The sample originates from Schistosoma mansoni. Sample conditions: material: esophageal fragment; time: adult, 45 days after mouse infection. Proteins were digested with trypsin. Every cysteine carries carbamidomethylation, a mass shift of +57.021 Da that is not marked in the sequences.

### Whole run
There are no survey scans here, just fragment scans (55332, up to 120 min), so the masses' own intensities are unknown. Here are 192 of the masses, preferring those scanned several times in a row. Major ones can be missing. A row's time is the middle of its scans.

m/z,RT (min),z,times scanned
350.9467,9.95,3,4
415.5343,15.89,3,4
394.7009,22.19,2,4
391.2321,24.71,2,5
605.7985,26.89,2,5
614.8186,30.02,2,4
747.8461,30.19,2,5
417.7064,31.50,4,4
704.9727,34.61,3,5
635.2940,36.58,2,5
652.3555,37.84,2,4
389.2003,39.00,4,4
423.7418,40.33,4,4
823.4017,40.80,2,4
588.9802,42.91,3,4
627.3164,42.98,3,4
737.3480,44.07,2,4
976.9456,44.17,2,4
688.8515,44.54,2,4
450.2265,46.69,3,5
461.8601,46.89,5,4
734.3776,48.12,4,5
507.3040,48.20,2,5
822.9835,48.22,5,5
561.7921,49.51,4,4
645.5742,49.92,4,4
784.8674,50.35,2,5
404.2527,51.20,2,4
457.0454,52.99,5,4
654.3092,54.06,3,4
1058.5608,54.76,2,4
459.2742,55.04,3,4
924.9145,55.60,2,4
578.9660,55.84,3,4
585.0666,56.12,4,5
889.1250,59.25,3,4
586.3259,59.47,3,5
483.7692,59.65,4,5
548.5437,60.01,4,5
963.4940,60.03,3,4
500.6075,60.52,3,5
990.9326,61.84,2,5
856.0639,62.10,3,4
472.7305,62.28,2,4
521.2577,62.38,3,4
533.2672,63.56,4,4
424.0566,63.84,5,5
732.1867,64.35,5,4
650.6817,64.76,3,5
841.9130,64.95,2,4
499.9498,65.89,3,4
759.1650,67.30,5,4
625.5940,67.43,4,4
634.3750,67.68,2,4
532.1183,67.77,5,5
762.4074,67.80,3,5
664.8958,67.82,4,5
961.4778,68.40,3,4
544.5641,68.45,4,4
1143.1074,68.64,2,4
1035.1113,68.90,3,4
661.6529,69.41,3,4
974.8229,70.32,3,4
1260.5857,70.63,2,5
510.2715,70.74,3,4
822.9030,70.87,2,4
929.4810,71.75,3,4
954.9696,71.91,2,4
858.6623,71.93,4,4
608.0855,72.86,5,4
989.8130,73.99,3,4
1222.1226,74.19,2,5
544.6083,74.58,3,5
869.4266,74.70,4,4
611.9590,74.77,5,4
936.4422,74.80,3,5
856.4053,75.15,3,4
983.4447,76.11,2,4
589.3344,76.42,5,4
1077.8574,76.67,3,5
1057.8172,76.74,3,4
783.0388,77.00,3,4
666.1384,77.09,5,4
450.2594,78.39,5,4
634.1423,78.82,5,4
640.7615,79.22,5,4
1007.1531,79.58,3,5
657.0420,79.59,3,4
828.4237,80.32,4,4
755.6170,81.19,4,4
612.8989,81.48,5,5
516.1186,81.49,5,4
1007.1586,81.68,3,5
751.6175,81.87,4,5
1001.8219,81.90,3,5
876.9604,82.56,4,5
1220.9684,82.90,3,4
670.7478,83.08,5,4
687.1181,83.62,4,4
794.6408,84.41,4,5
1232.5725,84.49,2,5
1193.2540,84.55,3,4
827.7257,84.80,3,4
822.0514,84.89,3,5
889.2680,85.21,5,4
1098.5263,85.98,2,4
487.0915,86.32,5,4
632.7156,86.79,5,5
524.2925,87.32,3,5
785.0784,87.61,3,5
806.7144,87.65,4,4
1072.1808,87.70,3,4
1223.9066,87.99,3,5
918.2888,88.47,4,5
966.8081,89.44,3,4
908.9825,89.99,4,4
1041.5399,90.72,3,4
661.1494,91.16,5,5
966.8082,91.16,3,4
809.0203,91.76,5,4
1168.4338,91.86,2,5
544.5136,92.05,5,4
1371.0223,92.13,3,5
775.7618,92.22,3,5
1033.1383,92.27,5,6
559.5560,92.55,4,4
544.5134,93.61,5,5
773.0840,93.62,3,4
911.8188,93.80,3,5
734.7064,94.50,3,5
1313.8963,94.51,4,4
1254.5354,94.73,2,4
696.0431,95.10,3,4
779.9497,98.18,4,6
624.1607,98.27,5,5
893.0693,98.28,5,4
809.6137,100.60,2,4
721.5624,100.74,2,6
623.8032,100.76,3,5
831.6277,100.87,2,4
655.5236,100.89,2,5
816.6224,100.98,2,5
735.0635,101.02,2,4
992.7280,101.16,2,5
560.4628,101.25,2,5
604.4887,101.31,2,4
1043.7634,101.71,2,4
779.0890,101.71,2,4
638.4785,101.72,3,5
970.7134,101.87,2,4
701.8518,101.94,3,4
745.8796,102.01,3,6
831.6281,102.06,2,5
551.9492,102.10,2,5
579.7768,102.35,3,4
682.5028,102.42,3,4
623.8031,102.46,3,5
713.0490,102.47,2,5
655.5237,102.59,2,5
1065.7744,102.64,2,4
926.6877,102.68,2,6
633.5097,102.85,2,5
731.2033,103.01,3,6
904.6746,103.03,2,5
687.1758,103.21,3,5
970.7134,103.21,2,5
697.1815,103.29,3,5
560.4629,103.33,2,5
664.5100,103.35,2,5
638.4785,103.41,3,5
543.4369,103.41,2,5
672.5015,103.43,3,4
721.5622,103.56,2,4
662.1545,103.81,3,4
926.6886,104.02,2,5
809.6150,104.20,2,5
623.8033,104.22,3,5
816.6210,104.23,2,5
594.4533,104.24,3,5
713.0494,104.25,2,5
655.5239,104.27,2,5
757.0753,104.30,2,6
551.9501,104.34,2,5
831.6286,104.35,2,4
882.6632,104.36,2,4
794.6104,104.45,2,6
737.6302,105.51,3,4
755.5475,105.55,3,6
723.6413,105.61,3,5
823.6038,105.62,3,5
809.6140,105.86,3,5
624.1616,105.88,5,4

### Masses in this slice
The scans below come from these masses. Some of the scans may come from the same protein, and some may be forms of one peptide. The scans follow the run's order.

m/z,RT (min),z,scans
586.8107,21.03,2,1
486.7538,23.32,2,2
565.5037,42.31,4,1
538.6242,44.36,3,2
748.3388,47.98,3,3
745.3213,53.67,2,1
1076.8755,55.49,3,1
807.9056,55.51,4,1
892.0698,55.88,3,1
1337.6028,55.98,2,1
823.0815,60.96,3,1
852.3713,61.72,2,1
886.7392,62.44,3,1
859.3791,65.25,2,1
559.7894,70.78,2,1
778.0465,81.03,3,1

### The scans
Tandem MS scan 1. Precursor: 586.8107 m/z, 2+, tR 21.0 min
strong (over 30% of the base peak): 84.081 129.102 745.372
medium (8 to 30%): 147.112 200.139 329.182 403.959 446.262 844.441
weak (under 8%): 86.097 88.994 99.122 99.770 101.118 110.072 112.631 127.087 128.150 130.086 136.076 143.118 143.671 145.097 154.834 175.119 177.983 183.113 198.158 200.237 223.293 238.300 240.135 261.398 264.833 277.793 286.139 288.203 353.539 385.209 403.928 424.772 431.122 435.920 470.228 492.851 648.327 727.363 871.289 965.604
Peak assignments: 147.11: y1; 446.26: y4; 745.37: y7; 844.44: y8; 200.14: b2; 329.18: b3; 727.36: b7; 129.10: y1-H2O; 130.09: y1-NH3; 183.11: b2-NH3; 286.14: internal N(+0.98)GL; 470.23: internal PSN(+0.98)GL; 84.08: immonium K-NH3; 86.10: immonium L/I
Plausible peptides:
1. AKEVPSN(+0.98)GLEK (confident, 98%)

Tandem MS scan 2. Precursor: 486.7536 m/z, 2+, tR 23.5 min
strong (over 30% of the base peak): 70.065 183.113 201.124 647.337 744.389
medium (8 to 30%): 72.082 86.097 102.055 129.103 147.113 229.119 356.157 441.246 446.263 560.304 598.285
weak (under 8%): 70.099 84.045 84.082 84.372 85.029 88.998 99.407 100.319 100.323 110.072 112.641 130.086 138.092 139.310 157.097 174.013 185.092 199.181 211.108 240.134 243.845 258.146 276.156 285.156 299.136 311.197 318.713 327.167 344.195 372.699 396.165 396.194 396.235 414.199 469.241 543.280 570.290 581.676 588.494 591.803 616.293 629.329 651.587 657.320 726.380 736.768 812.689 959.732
Peak assignments: 147.11: y1; 276.16: y2; 446.26: y4; 560.30: y5; 647.34: y6; 744.39: y7; 372.70: y7²⁺; 229.12: b2; 129.10: y1-H2O; 130.09: y1-NH3; 258.15: y2-H2O; 543.28: y5-NH3; 629.33: y6-H2O; 726.38: y7-H2O; 211.11: b2-H2O; 102.06: a1; 201.12: a2; 157.10: internal PS-CO; 185.09: internal PS; 285.16: internal NGL; 299.14: internal PSN; 356.16: internal PSNG; 414.20: internal NGLE; 469.24: internal PSNGL; 598.29: internal PSNGLE; 70.07: immonium P; 72.08: immonium V; 84.05: immonium E-H2O; 84.08: immonium K-NH3; 86.10: immonium L/I
Plausible peptides:
1. EVPSNGLEK (confident, 99%)

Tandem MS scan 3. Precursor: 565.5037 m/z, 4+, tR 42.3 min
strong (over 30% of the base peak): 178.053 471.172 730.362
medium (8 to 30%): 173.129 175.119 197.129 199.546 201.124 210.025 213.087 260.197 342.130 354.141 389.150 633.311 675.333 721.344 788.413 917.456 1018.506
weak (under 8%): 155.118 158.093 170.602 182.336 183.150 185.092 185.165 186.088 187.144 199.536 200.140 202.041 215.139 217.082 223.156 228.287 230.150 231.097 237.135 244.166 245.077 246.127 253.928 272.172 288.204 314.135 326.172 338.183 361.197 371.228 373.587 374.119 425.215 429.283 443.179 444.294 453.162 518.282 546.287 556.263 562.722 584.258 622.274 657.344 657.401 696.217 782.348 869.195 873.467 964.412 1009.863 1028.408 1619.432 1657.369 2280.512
Peak assignments: 260.20: y2; 518.28: y4; 633.31: y5; 730.36: y6; 201.12: b2; 338.18: b3; 622.27: b5; 721.34: b6; 1028.41: b8; 371.23: y3-H2O; 657.34: b6-CH4SO; 964.41: b8-CH4SO; 173.13: a2; 326.17: internal DIP; 342.13: internal PDE; 374.12: internal DEE; 389.15: internal CLD; 471.17: internal PDEE; 584.26: internal PDEEI
Plausible peptides:
1. SIHHM(+15.99)VCM(+15.99)CLDIPDEEIK (confident, 99%)
Likely co-fragmented peptide: ITELEEELR, charge 2, m/z 566.30; its peaks: 175.12: y1; 215.14: b2; 288.20: y2; 546.29: y4; 675.33: y5; 788.41: y6; 917.46: y7; 1018.51: y8

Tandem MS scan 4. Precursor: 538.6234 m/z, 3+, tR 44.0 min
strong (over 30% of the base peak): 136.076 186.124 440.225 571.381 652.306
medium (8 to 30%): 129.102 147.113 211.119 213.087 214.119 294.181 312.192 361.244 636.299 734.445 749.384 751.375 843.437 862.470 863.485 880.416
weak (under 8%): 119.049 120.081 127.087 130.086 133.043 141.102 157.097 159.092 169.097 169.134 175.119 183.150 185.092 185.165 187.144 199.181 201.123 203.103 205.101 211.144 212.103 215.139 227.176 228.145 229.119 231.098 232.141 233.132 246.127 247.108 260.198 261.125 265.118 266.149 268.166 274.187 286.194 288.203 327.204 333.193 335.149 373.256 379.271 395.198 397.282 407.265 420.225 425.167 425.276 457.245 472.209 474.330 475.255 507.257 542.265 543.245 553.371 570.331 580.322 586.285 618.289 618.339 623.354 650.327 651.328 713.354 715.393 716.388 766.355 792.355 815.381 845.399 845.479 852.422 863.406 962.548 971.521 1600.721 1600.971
Peak assignments: 147.11: y1; 260.20: y2; 361.24: y3; 474.33: y4; 571.38: y5; 286.19: y5²⁺; 734.45: y6; 863.49: y7; 962.55: y8; 228.15: b2; 440.23: b4; 652.31: b6; 751.38: b7; 880.42: b8; 129.10: y1-H2O; 130.09: y1-NH3; 553.37: y5-H2O; 845.48: y7-H2O; 211.12: b2-NH3; 212.10: b4-NH3²⁺; 852.42: a8; 183.15: internal PL-CO; 185.09: internal PD-CO; 187.14: internal LT-CO; 201.12: internal VE-CO; 211.14: internal PL; 213.09: internal PD; 215.14: internal LT; 229.12: internal VE; 261.13: internal YP; 294.18: internal PLT-H2O; 312.19: internal PLT; 425.17: internal PDPD; 425.28: internal PLTI; 475.26: internal YPLT; 136.08: immonium Y
Plausible peptides:
1. ARPDPDVEYPLTIK (confident, 99%)
Likely co-fragmented peptide: NVIIESSWK, charge 2, m/z 538.29; its peaks: 214.12: b2; 327.20: b3; 333.19: y2; 420.23: y3; 507.26: y4; 636.30: y5; 749.38: y6; 862.47: y7

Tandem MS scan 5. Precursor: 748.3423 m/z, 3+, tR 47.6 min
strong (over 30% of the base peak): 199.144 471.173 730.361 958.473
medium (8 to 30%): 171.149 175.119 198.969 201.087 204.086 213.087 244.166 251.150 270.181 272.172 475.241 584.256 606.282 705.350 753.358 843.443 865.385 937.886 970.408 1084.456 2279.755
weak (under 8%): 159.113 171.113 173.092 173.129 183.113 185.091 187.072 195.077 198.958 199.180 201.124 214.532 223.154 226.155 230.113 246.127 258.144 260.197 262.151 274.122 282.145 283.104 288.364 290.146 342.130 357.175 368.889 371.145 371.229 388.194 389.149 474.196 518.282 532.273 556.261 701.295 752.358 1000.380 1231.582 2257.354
Relative to scan 3, this peptide measures about 15.98 Da lighter. Shared peaks include that scan's b2, y2, y4 and y6. Shifted by that mass: scan 3's b5 to 606.28, b6 to 705.35.
Peak assignments: 260.20: y2; 518.28: y4; 730.36: y6; 843.44: y7; 958.47: y8; 1231.58: y10; 201.12: b2; 475.24: b4; 606.28: b5; 705.35: b6; 865.39: b7; 371.23: y3-H2O; 357.18: y6-NH3²⁺; 183.11: b2-H2O; 173.13: a2; 342.13: internal PDE; 389.15: internal CLD; 471.17: internal PDEE; 584.26: internal PDEEI
Plausible peptides:
1. SIHHMVCM(+15.99)CLDIPDEEIK (probable, 90%)

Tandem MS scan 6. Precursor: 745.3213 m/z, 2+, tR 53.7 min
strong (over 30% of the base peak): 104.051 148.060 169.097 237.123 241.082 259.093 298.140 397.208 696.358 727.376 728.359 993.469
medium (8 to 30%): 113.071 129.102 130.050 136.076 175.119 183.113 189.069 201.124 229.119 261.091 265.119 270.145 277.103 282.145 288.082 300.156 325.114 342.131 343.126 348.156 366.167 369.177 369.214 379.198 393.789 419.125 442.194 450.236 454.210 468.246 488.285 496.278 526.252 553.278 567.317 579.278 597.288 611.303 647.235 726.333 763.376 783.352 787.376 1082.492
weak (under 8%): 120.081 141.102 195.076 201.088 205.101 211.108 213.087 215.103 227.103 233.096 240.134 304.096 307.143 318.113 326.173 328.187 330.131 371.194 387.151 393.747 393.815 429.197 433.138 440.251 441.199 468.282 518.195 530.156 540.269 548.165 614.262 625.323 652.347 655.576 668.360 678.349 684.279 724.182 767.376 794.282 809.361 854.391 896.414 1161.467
Peak assignments: 148.06: y1; 277.10: y2; 794.28: y7; 229.12: b2; 300.16: b3; 397.21: b4; 468.25: b5; 597.29: b6; 696.36: b7; 1082.49: b11; 130.05: y1-H2O; 259.09: y2-H2O; 211.11: b2-H2O; 282.15: b3-H2O; 379.20: b4-H2O; 450.24: b5-H2O; 579.28: b6-H2O; 678.35: b7-H2O; 201.12: a2; 369.21: a4; 440.25: a5; 668.36: a7; 240.13: internal APA; 288.08: internal DDG; 298.14: internal PAE; 304.10: internal DGM; 318.11: internal GME; 328.19: internal EVV; 330.13: internal VDD; 369.18: internal APAE; 387.15: internal VDDG; 419.13: internal DDGM; 429.20: internal VVDD; 433.14: internal DGME; 496.28: internal PAEVV; 611.30: internal PAEVVD; 104.05: immonium M
Plausible peptides:
1. EVAPAEVVDDGMEE (confident, 99%)

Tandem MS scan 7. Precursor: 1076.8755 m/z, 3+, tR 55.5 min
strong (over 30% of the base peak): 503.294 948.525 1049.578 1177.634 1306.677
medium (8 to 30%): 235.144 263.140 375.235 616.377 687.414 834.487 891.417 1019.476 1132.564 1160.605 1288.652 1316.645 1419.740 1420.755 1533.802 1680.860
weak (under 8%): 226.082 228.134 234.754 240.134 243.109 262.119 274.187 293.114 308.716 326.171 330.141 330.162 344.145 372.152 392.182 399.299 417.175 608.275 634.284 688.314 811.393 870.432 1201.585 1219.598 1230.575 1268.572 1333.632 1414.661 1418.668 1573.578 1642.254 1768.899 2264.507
Peak assignments: 274.19: y2; 375.24: y3; 503.29: y4; 616.38: y5; 687.41: y6; 834.49: y7; 948.53: y8; 1049.58: y9; 1177.63: y10; 1306.68: y11; 1533.80: y13; 1680.86: y14; 263.14: b2; 392.18: b3; 634.28: b5; 891.42: b7; 1019.48: b8; 1132.56: b9; 1219.60: b10; 1333.63: b11; 1160.61: y10-NH3; 1288.65: y11-H2O; 1201.59: b10-H2O; 1418.67: b24-H2O²⁺; 235.14: a2; 228.13: internal NI; 243.11: internal NQ; 262.12: internal FN; 293.11: internal YE; 330.14: internal SNQ; 372.15: internal ENQ; 417.18: internal SNQS
Plausible peptides:
1. VYENQKEQLSNQSFNIEQTNFAIQTVR (confident, 99%)

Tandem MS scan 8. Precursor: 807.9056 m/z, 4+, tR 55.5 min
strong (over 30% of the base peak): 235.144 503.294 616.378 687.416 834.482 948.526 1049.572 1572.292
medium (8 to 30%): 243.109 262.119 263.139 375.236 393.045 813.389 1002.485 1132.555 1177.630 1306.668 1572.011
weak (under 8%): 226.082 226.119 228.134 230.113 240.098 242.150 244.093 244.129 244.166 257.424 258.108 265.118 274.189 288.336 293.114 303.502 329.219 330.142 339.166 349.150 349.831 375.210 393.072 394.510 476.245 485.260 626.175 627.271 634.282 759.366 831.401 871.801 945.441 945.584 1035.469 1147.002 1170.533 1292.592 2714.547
The same neutral mass as scan 7, at another charge and at about the same time. The peaks in common include scan 7's y4, y5, y6, y7, y8, y9, y10 and y11.
Peak assignments: 274.19: y2; 375.24: y3; 503.29: y4; 616.38: y5; 687.42: y6; 834.48: y7; 948.53: y8; 1049.57: y9; 1177.63: y10; 1306.67: y11; 263.14: b2; 634.28: b5; 1132.56: b9; 235.14: a2; 226.08: internal EN-H2O; 228.13: internal NI; 230.11: internal QT; 240.10: internal EQ-H2O; 242.15: internal QL; 243.11: internal NQ; 244.09: internal EN; 258.11: internal EQ; 262.12: internal FN; 265.12: internal YE-CO; 293.11: internal YE; 330.14: internal SNQ; 349.15: internal SFN
Plausible peptides:
1. VYENQKEQLSNQSFNIEQTNFAIQTVR (confident, 99%)

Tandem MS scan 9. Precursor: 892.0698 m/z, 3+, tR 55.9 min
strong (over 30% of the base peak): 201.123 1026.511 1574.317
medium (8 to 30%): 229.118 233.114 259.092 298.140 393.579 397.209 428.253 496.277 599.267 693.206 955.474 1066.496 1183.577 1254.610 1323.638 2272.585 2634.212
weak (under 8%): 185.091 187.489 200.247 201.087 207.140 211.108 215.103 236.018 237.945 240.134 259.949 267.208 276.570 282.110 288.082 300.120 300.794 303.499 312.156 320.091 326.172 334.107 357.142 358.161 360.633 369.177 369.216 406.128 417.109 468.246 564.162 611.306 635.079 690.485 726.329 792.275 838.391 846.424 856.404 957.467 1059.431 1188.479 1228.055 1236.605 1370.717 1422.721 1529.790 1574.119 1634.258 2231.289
Peak assignments: 233.11: y2; 229.12: b2; 326.17: b3; 955.47: b9; 1183.58: b11; 1422.72: b14; 215.10: y2-H2O; 792.28: y7-H2O; 211.11: b2-H2O; 1066.50: b10-H2O; 1236.61: b12-H2O; 201.12: a2; 240.13: internal APA; 282.11: internal PSN(+0.98)-H2O; 288.08: internal DDG; 298.14: internal PAE; 300.12: internal PSN(+0.98); 320.09: internal DGM(+15.99); 334.11: internal GM(+15.99)E; 357.14: internal PSN(+0.98)G; 358.16: internal EEV; 369.18: internal APAE; 397.21: internal EVAP; 406.13: internal M(+15.99)EE; 428.25: internal GLEK; 496.28: internal PAEVV; 599.27: internal PSN(+0.98)GLE; 611.31: internal PAEVVD
Plausible peptides:
1. EVPSN(+0.98)GLEKEVAPAEVVDDGM(+15.99)EEVD (likely, 80%)

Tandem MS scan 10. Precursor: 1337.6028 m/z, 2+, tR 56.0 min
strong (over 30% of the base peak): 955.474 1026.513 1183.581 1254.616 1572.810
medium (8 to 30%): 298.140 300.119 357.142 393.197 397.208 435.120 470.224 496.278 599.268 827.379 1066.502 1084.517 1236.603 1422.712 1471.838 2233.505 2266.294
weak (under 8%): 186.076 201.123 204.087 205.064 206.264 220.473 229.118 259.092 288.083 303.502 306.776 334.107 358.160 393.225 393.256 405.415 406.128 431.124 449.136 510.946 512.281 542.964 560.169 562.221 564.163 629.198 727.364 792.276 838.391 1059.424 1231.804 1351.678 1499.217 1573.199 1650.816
Peak assignments: 229.12: b2; 827.38: b8; 955.47: b9; 1084.52: b10; 1183.58: b11; 1254.62: b12; 1351.68: b13; 1422.71: b14; 1650.82: b16; 792.28: y7-H2O; 1066.50: b10-H2O; 1236.60: b12-H2O; 201.12: a2; 288.08: internal DDG; 298.14: internal PAE; 300.12: internal PSN(+0.98); 334.11: internal GM(+15.99)E; 357.14: internal PSN(+0.98)G; 358.16: internal EEV; 397.21: internal EVAP; 406.13: internal M(+15.99)EE; 435.12: internal DDGM(+15.99); 449.14: internal DGM(+15.99)E; 470.22: internal PSN(+0.98)GL; 496.28: internal PAEVV; 599.27: internal PSN(+0.98)GLE
Plausible peptides:
1. EVPSN(+0.98)GLEKEVAPAEVVDDGM(+15.99)EEVD (probable, 85%)

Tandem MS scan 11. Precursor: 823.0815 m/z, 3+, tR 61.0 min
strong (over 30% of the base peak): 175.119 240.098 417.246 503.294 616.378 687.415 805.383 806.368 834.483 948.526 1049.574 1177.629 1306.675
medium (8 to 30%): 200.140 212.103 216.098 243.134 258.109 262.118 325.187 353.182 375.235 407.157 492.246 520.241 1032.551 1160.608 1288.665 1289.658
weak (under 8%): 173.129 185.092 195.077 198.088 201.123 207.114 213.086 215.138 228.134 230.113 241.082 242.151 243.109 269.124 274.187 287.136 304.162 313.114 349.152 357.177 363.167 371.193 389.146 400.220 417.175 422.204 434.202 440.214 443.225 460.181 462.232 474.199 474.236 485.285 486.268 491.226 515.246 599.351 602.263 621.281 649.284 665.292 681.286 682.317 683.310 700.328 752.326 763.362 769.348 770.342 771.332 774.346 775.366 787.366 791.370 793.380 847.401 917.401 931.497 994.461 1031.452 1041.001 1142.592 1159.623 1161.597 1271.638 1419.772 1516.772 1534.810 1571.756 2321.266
Against scan 8, this peptide measures about 761.37 Da lighter. Shared peaks include that scan's y4, y5, y6, y7, y8, y9, y10 and y11. Shifted by that mass: scan 8's b9 to 371.19 (b3 here).
Peak assignments: 175.12: y1; 274.19: y2; 375.24: y3; 503.29: y4; 616.38: y5; 687.42: y6; 834.48: y7; 948.53: y8; 1049.57: y9; 1177.63: y10; 1306.68: y11; 1419.77: y12; 258.11: b2; 371.19: b3; 700.33: b6; 787.37: b7; 485.29: y4-H2O; 486.27: y4-NH3; 599.35: y5-NH3; 931.50: y8-NH3; 1032.55: y9-NH3; 1159.62: y10-H2O; 1160.61: y10-NH3; 1288.67: y11-H2O; 1289.66: y11-NH3; 1516.77: y13-NH3; 240.10: b2-H2O; 241.08: b2-NH3; 353.18: b3-H2O; 440.21: b4-H2O; 682.32: b6-H2O; 769.35: b7-H2O; 917.40: b8-NH3; 1031.45: b9-NH3; 230.11: a2; 173.13: internal LS-CO; 198.09: internal QS-H2O; 200.14: internal NI-CO; 201.12: internal LS; 215.14: internal IE-CO; 216.10: internal QS; 228.13: internal NI; 242.15: internal QL; 243.11: internal NQ; 243.13: internal IE; 262.12: internal FN; 349.15: internal SFN; 357.18: internal NIE; 363.17: internal QSF; 417.18: internal SNQS; 434.20: internal TNFA; 443.23: internal QLSN; 462.23: internal SFNI; 491.23: internal QTNF
Plausible peptides:
1. EQLSNQSFNIEQTNFAIQTVR (confident, 99%)

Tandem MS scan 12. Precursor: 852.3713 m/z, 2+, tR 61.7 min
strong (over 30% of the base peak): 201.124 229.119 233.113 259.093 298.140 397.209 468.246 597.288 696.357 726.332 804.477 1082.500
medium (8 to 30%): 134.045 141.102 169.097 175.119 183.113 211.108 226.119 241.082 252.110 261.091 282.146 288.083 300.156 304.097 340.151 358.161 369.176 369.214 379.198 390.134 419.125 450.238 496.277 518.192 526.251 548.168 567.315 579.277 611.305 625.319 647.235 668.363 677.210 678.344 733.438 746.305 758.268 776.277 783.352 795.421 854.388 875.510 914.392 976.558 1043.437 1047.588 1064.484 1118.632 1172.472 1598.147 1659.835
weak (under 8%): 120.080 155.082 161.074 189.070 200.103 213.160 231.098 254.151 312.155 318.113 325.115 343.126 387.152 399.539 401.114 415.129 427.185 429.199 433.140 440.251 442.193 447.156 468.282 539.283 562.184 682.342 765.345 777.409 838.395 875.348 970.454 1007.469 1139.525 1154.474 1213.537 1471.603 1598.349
Against scan 6, this peptide measures about 214.10 Da heavier. The peaks in common include scan 6's b2, b3, b4, b5, b6, b7 and b11.
Peak assignments: 134.05: y1; 233.11: y2; 229.12: b2; 300.16: b3; 397.21: b4; 468.25: b5; 597.29: b6; 696.36: b7; 795.42: b8; 1082.50: b11; 1213.54: b12; 776.28: y7-H2O; 211.11: b2-H2O; 282.15: b3-H2O; 379.20: b4-H2O; 450.24: b5-H2O; 579.28: b6-H2O; 678.34: b7-H2O; 777.41: b8-H2O; 1007.47: b10-H2O; 1064.48: b11-H2O; 201.12: a2; 369.21: a4; 440.25: a5; 668.36: a7; 288.08: internal DDG; 298.14: internal PAE; 304.10: internal DGM; 318.11: internal GME; 340.15: internal EEV-H2O; 358.16: internal EEV; 369.18: internal APAE; 387.15: internal VDDG; 390.13: internal MEE; 419.13: internal DDGM; 429.20: internal VVDD; 433.14: internal DGME; 447.16: internal GMEE; 496.28: internal PAEVV; 611.31: internal PAEVVD
Plausible peptides:
1. EVAPAEVVDDGMEEVD (confident, 99%)
Likely co-fragmented peptide: HNVNLLNRPDGVDNTPGAGSGAGAAATAAAQLFVR, charge 4, m/z 851.44; its peaks: 175.12: y1; 252.11: b2; 733.44: y6; 804.48: y7; 875.51: y8; 976.56: y9; 1118.63: y11

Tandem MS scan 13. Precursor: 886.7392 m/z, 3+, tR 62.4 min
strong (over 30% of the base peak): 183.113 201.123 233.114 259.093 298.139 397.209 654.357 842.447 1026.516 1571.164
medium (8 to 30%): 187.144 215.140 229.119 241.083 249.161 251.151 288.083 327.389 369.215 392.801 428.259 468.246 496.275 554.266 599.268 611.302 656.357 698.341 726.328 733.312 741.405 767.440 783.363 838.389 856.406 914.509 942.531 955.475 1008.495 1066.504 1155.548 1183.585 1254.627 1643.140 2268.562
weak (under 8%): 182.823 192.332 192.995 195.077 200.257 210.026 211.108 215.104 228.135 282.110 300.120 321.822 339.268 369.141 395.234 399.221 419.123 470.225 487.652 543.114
Compared with scan 10, the neutral mass is about 16.00 Da lighter. Shared peaks include scan 10's b2, b9, b11 and b12.
Peak assignments: 233.11: y2; 229.12: b2; 698.34: b7; 955.48: b9; 1183.59: b11; 1254.63: b12; 215.10: y2-H2O; 211.11: b2-H2O; 1066.50: b10-H2O; 201.12: a2; 282.11: internal PSN(+0.98)-H2O; 288.08: internal DDG; 298.14: internal PAE; 300.12: internal PSN(+0.98); 397.21: internal EVAP; 419.12: internal DDGM; 470.23: internal PSN(+0.98)GL; 496.28: internal PAEVV; 599.27: internal PSN(+0.98)GLE; 611.30: internal PAEVVD
Plausible peptides:
1. EVPSN(+0.98)GLEKEVAPAEVVDDGMEEVD (probable, 85%)

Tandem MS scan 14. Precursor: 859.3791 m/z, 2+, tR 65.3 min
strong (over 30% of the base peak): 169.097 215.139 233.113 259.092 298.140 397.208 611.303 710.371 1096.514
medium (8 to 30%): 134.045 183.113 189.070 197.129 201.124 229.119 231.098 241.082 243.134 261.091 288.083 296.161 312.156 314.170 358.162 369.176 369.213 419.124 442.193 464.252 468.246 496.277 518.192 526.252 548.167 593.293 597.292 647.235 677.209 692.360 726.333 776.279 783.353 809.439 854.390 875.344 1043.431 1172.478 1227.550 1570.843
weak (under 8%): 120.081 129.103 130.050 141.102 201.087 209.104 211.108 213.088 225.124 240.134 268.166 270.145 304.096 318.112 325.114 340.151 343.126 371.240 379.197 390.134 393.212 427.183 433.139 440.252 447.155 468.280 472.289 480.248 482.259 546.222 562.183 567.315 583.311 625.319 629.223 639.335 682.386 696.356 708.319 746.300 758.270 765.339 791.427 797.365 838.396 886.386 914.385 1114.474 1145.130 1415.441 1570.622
Against scan 12, this peptide measures about 14.02 Da heavier. Recurring here: scan 12's y1 and y2. Shifted by that mass: that scan's b2 to 243.13, b3 to 314.17, b5 to 482.26, b6 to 611.30, b7 to 710.37.
Peak assignments: 134.05: y1; 233.11: y2; 243.13: b2; 314.17: b3; 482.26: b5; 611.30: b6; 710.37: b7; 809.44: b8; 1096.51: b11; 1227.55: b12; 776.28: y7-H2O; 225.12: b2-H2O; 296.16: b3-H2O; 393.21: b4-H2O; 464.25: b5-H2O; 593.29: b6-H2O; 692.36: b7-H2O; 791.43: b8-H2O; 215.14: a2; 583.31: a6; 240.13: internal APA; 268.17: internal VAP; 288.08: internal DDG; 298.14: internal PAE; 304.10: internal DGM; 318.11: internal GME; 340.15: internal EEV-H2O; 358.16: internal EEV; 369.18: internal APAE; 390.13: internal MEE; 397.21: internal PAEV; 419.12: internal DDGM; 433.14: internal DGME; 447.16: internal GMEE; 496.28: internal PAEVV
Plausible peptides:
1. E(+14.02)VAPAEVVDDGMEEVD (probable, 85%)

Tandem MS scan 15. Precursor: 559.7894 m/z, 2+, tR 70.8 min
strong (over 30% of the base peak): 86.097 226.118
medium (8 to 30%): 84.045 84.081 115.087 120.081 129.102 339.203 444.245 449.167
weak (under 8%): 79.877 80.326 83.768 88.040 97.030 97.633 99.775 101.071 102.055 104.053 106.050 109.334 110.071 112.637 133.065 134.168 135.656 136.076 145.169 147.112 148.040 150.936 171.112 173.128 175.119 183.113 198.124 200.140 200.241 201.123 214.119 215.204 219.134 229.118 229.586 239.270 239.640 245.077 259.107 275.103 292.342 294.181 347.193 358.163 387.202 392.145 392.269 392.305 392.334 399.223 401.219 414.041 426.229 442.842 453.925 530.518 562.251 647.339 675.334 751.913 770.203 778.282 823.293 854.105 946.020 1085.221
Peak assignments: 106.05: y1; 219.13: y2; 347.19: y3; 444.25: y4; 229.12: b2; 358.16: b3; 562.25: b5; 675.33: b6; 88.04: y1-H2O; 201.12: a2; 647.34: a6; 171.11: internal GL; 198.12: internal PQ-CO; 226.12: internal PQ; 245.08: internal DE; 339.20: internal LPQ; 392.15: internal DEF; 449.17: internal DEFG; 84.05: immonium E-H2O; 86.10: immonium L/I; 101.07: immonium Q; 102.06: immonium E; 120.08: immonium F
Plausible peptides:
1. LDEFGLPQIS (confident, 99%)

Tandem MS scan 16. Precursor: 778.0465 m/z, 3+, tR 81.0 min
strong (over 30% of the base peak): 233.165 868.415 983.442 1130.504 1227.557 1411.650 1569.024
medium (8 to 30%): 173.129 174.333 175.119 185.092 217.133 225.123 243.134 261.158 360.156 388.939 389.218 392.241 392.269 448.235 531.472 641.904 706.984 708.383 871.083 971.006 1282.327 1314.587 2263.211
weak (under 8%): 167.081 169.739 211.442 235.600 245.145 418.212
Peak assignments: 175.12: y1; 448.24: y3; 708.38: y5; 868.42: y6; 983.44: y7; 1130.50: y8; 1227.56: y9; 1314.59: y10; 1411.65: y11; 261.16: b2; 389.22: b3; 233.17: a2; 167.08: internal PS-H2O; 185.09: internal PS; 360.16: internal PFD
Plausible peptides:
1. FIQYAAGAVPSPFDCFLCLR (confident, 99%)

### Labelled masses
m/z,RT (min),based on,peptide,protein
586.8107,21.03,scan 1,AKEVPSN(+0.98)GLEK,Putative heat shock protein (A0A3Q0KHG3)
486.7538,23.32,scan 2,EVPSNGLEK,Putative heat shock protein (A0A3Q0KHG3)
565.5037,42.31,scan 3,SIHHM(+15.99)VCM(+15.99)CLDIPDEEIK,Putative heat shock protein (A0A3Q0KHG3)
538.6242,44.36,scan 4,ARPDPDVEYPLTIK,SUI1 domain-containing protein (A0A3Q0KI18)
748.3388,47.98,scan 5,SIHHMVCM(+15.99)CLDIPDEEIK,Putative heat shock protein (A0A3Q0KHG3)
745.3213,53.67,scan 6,EVAPAEVVDDGMEE,Putative heat shock protein (A0A3Q0KHG3)
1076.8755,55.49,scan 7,VYENQKEQLSNQSFNIEQTNFAIQTVR,Charged multivesicular body protein 5 (A0A3Q0KC76)
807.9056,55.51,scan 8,VYENQKEQLSNQSFNIEQTNFAIQTVR,Charged multivesicular body protein 5 (A0A3Q0KC76)
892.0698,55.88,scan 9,EVPSN(+0.98)GLEKEVAPAEVVDDGM(+15.99)EEVD (uncertain),"Putative heat shock protein (A0A3Q0KHG3), if the peptide is right"
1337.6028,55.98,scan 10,EVPSN(+0.98)GLEKEVAPAEVVDDGM(+15.99)EEVD,Putative heat shock protein (A0A3Q0KHG3)
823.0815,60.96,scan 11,EQLSNQSFNIEQTNFAIQTVR,Charged multivesicular body protein 5 (A0A3Q0KC76)
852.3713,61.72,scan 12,EVAPAEVVDDGMEEVD,Putative heat shock protein (A0A3Q0KHG3)
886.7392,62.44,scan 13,EVPSN(+0.98)GLEKEVAPAEVVDDGMEEVD,Putative heat shock protein (A0A3Q0KHG3)
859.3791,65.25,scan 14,E(+14.02)VAPAEVVDDGMEEVD,Putative heat shock protein (A0A3Q0KHG3)
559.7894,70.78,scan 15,LDEFGLPQIS,Charged multivesicular body protein 5 (A0A3Q0KC76)
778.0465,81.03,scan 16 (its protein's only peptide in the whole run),FIQYAAGAVPSPFDCFLCLR,cystathionine gamma-lyase (A0A5K4EHM9) (rests on one peptide)

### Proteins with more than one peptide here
- Scans 1, 2, 3, 5, 6, 10, 12, 13 and 14: 6 peptides of Putative heat shock protein (A0A3Q0KHG3). These scans cover residues 674-718 of its 718 residues. Scan 9 may belong here too.
- Scans 7, 8, 11 and 15: 3 peptides of Charged multivesicular body protein 5 (A0A3Q0KC76). These scans cover residues 74-100 and 215-224 of its 224 residues.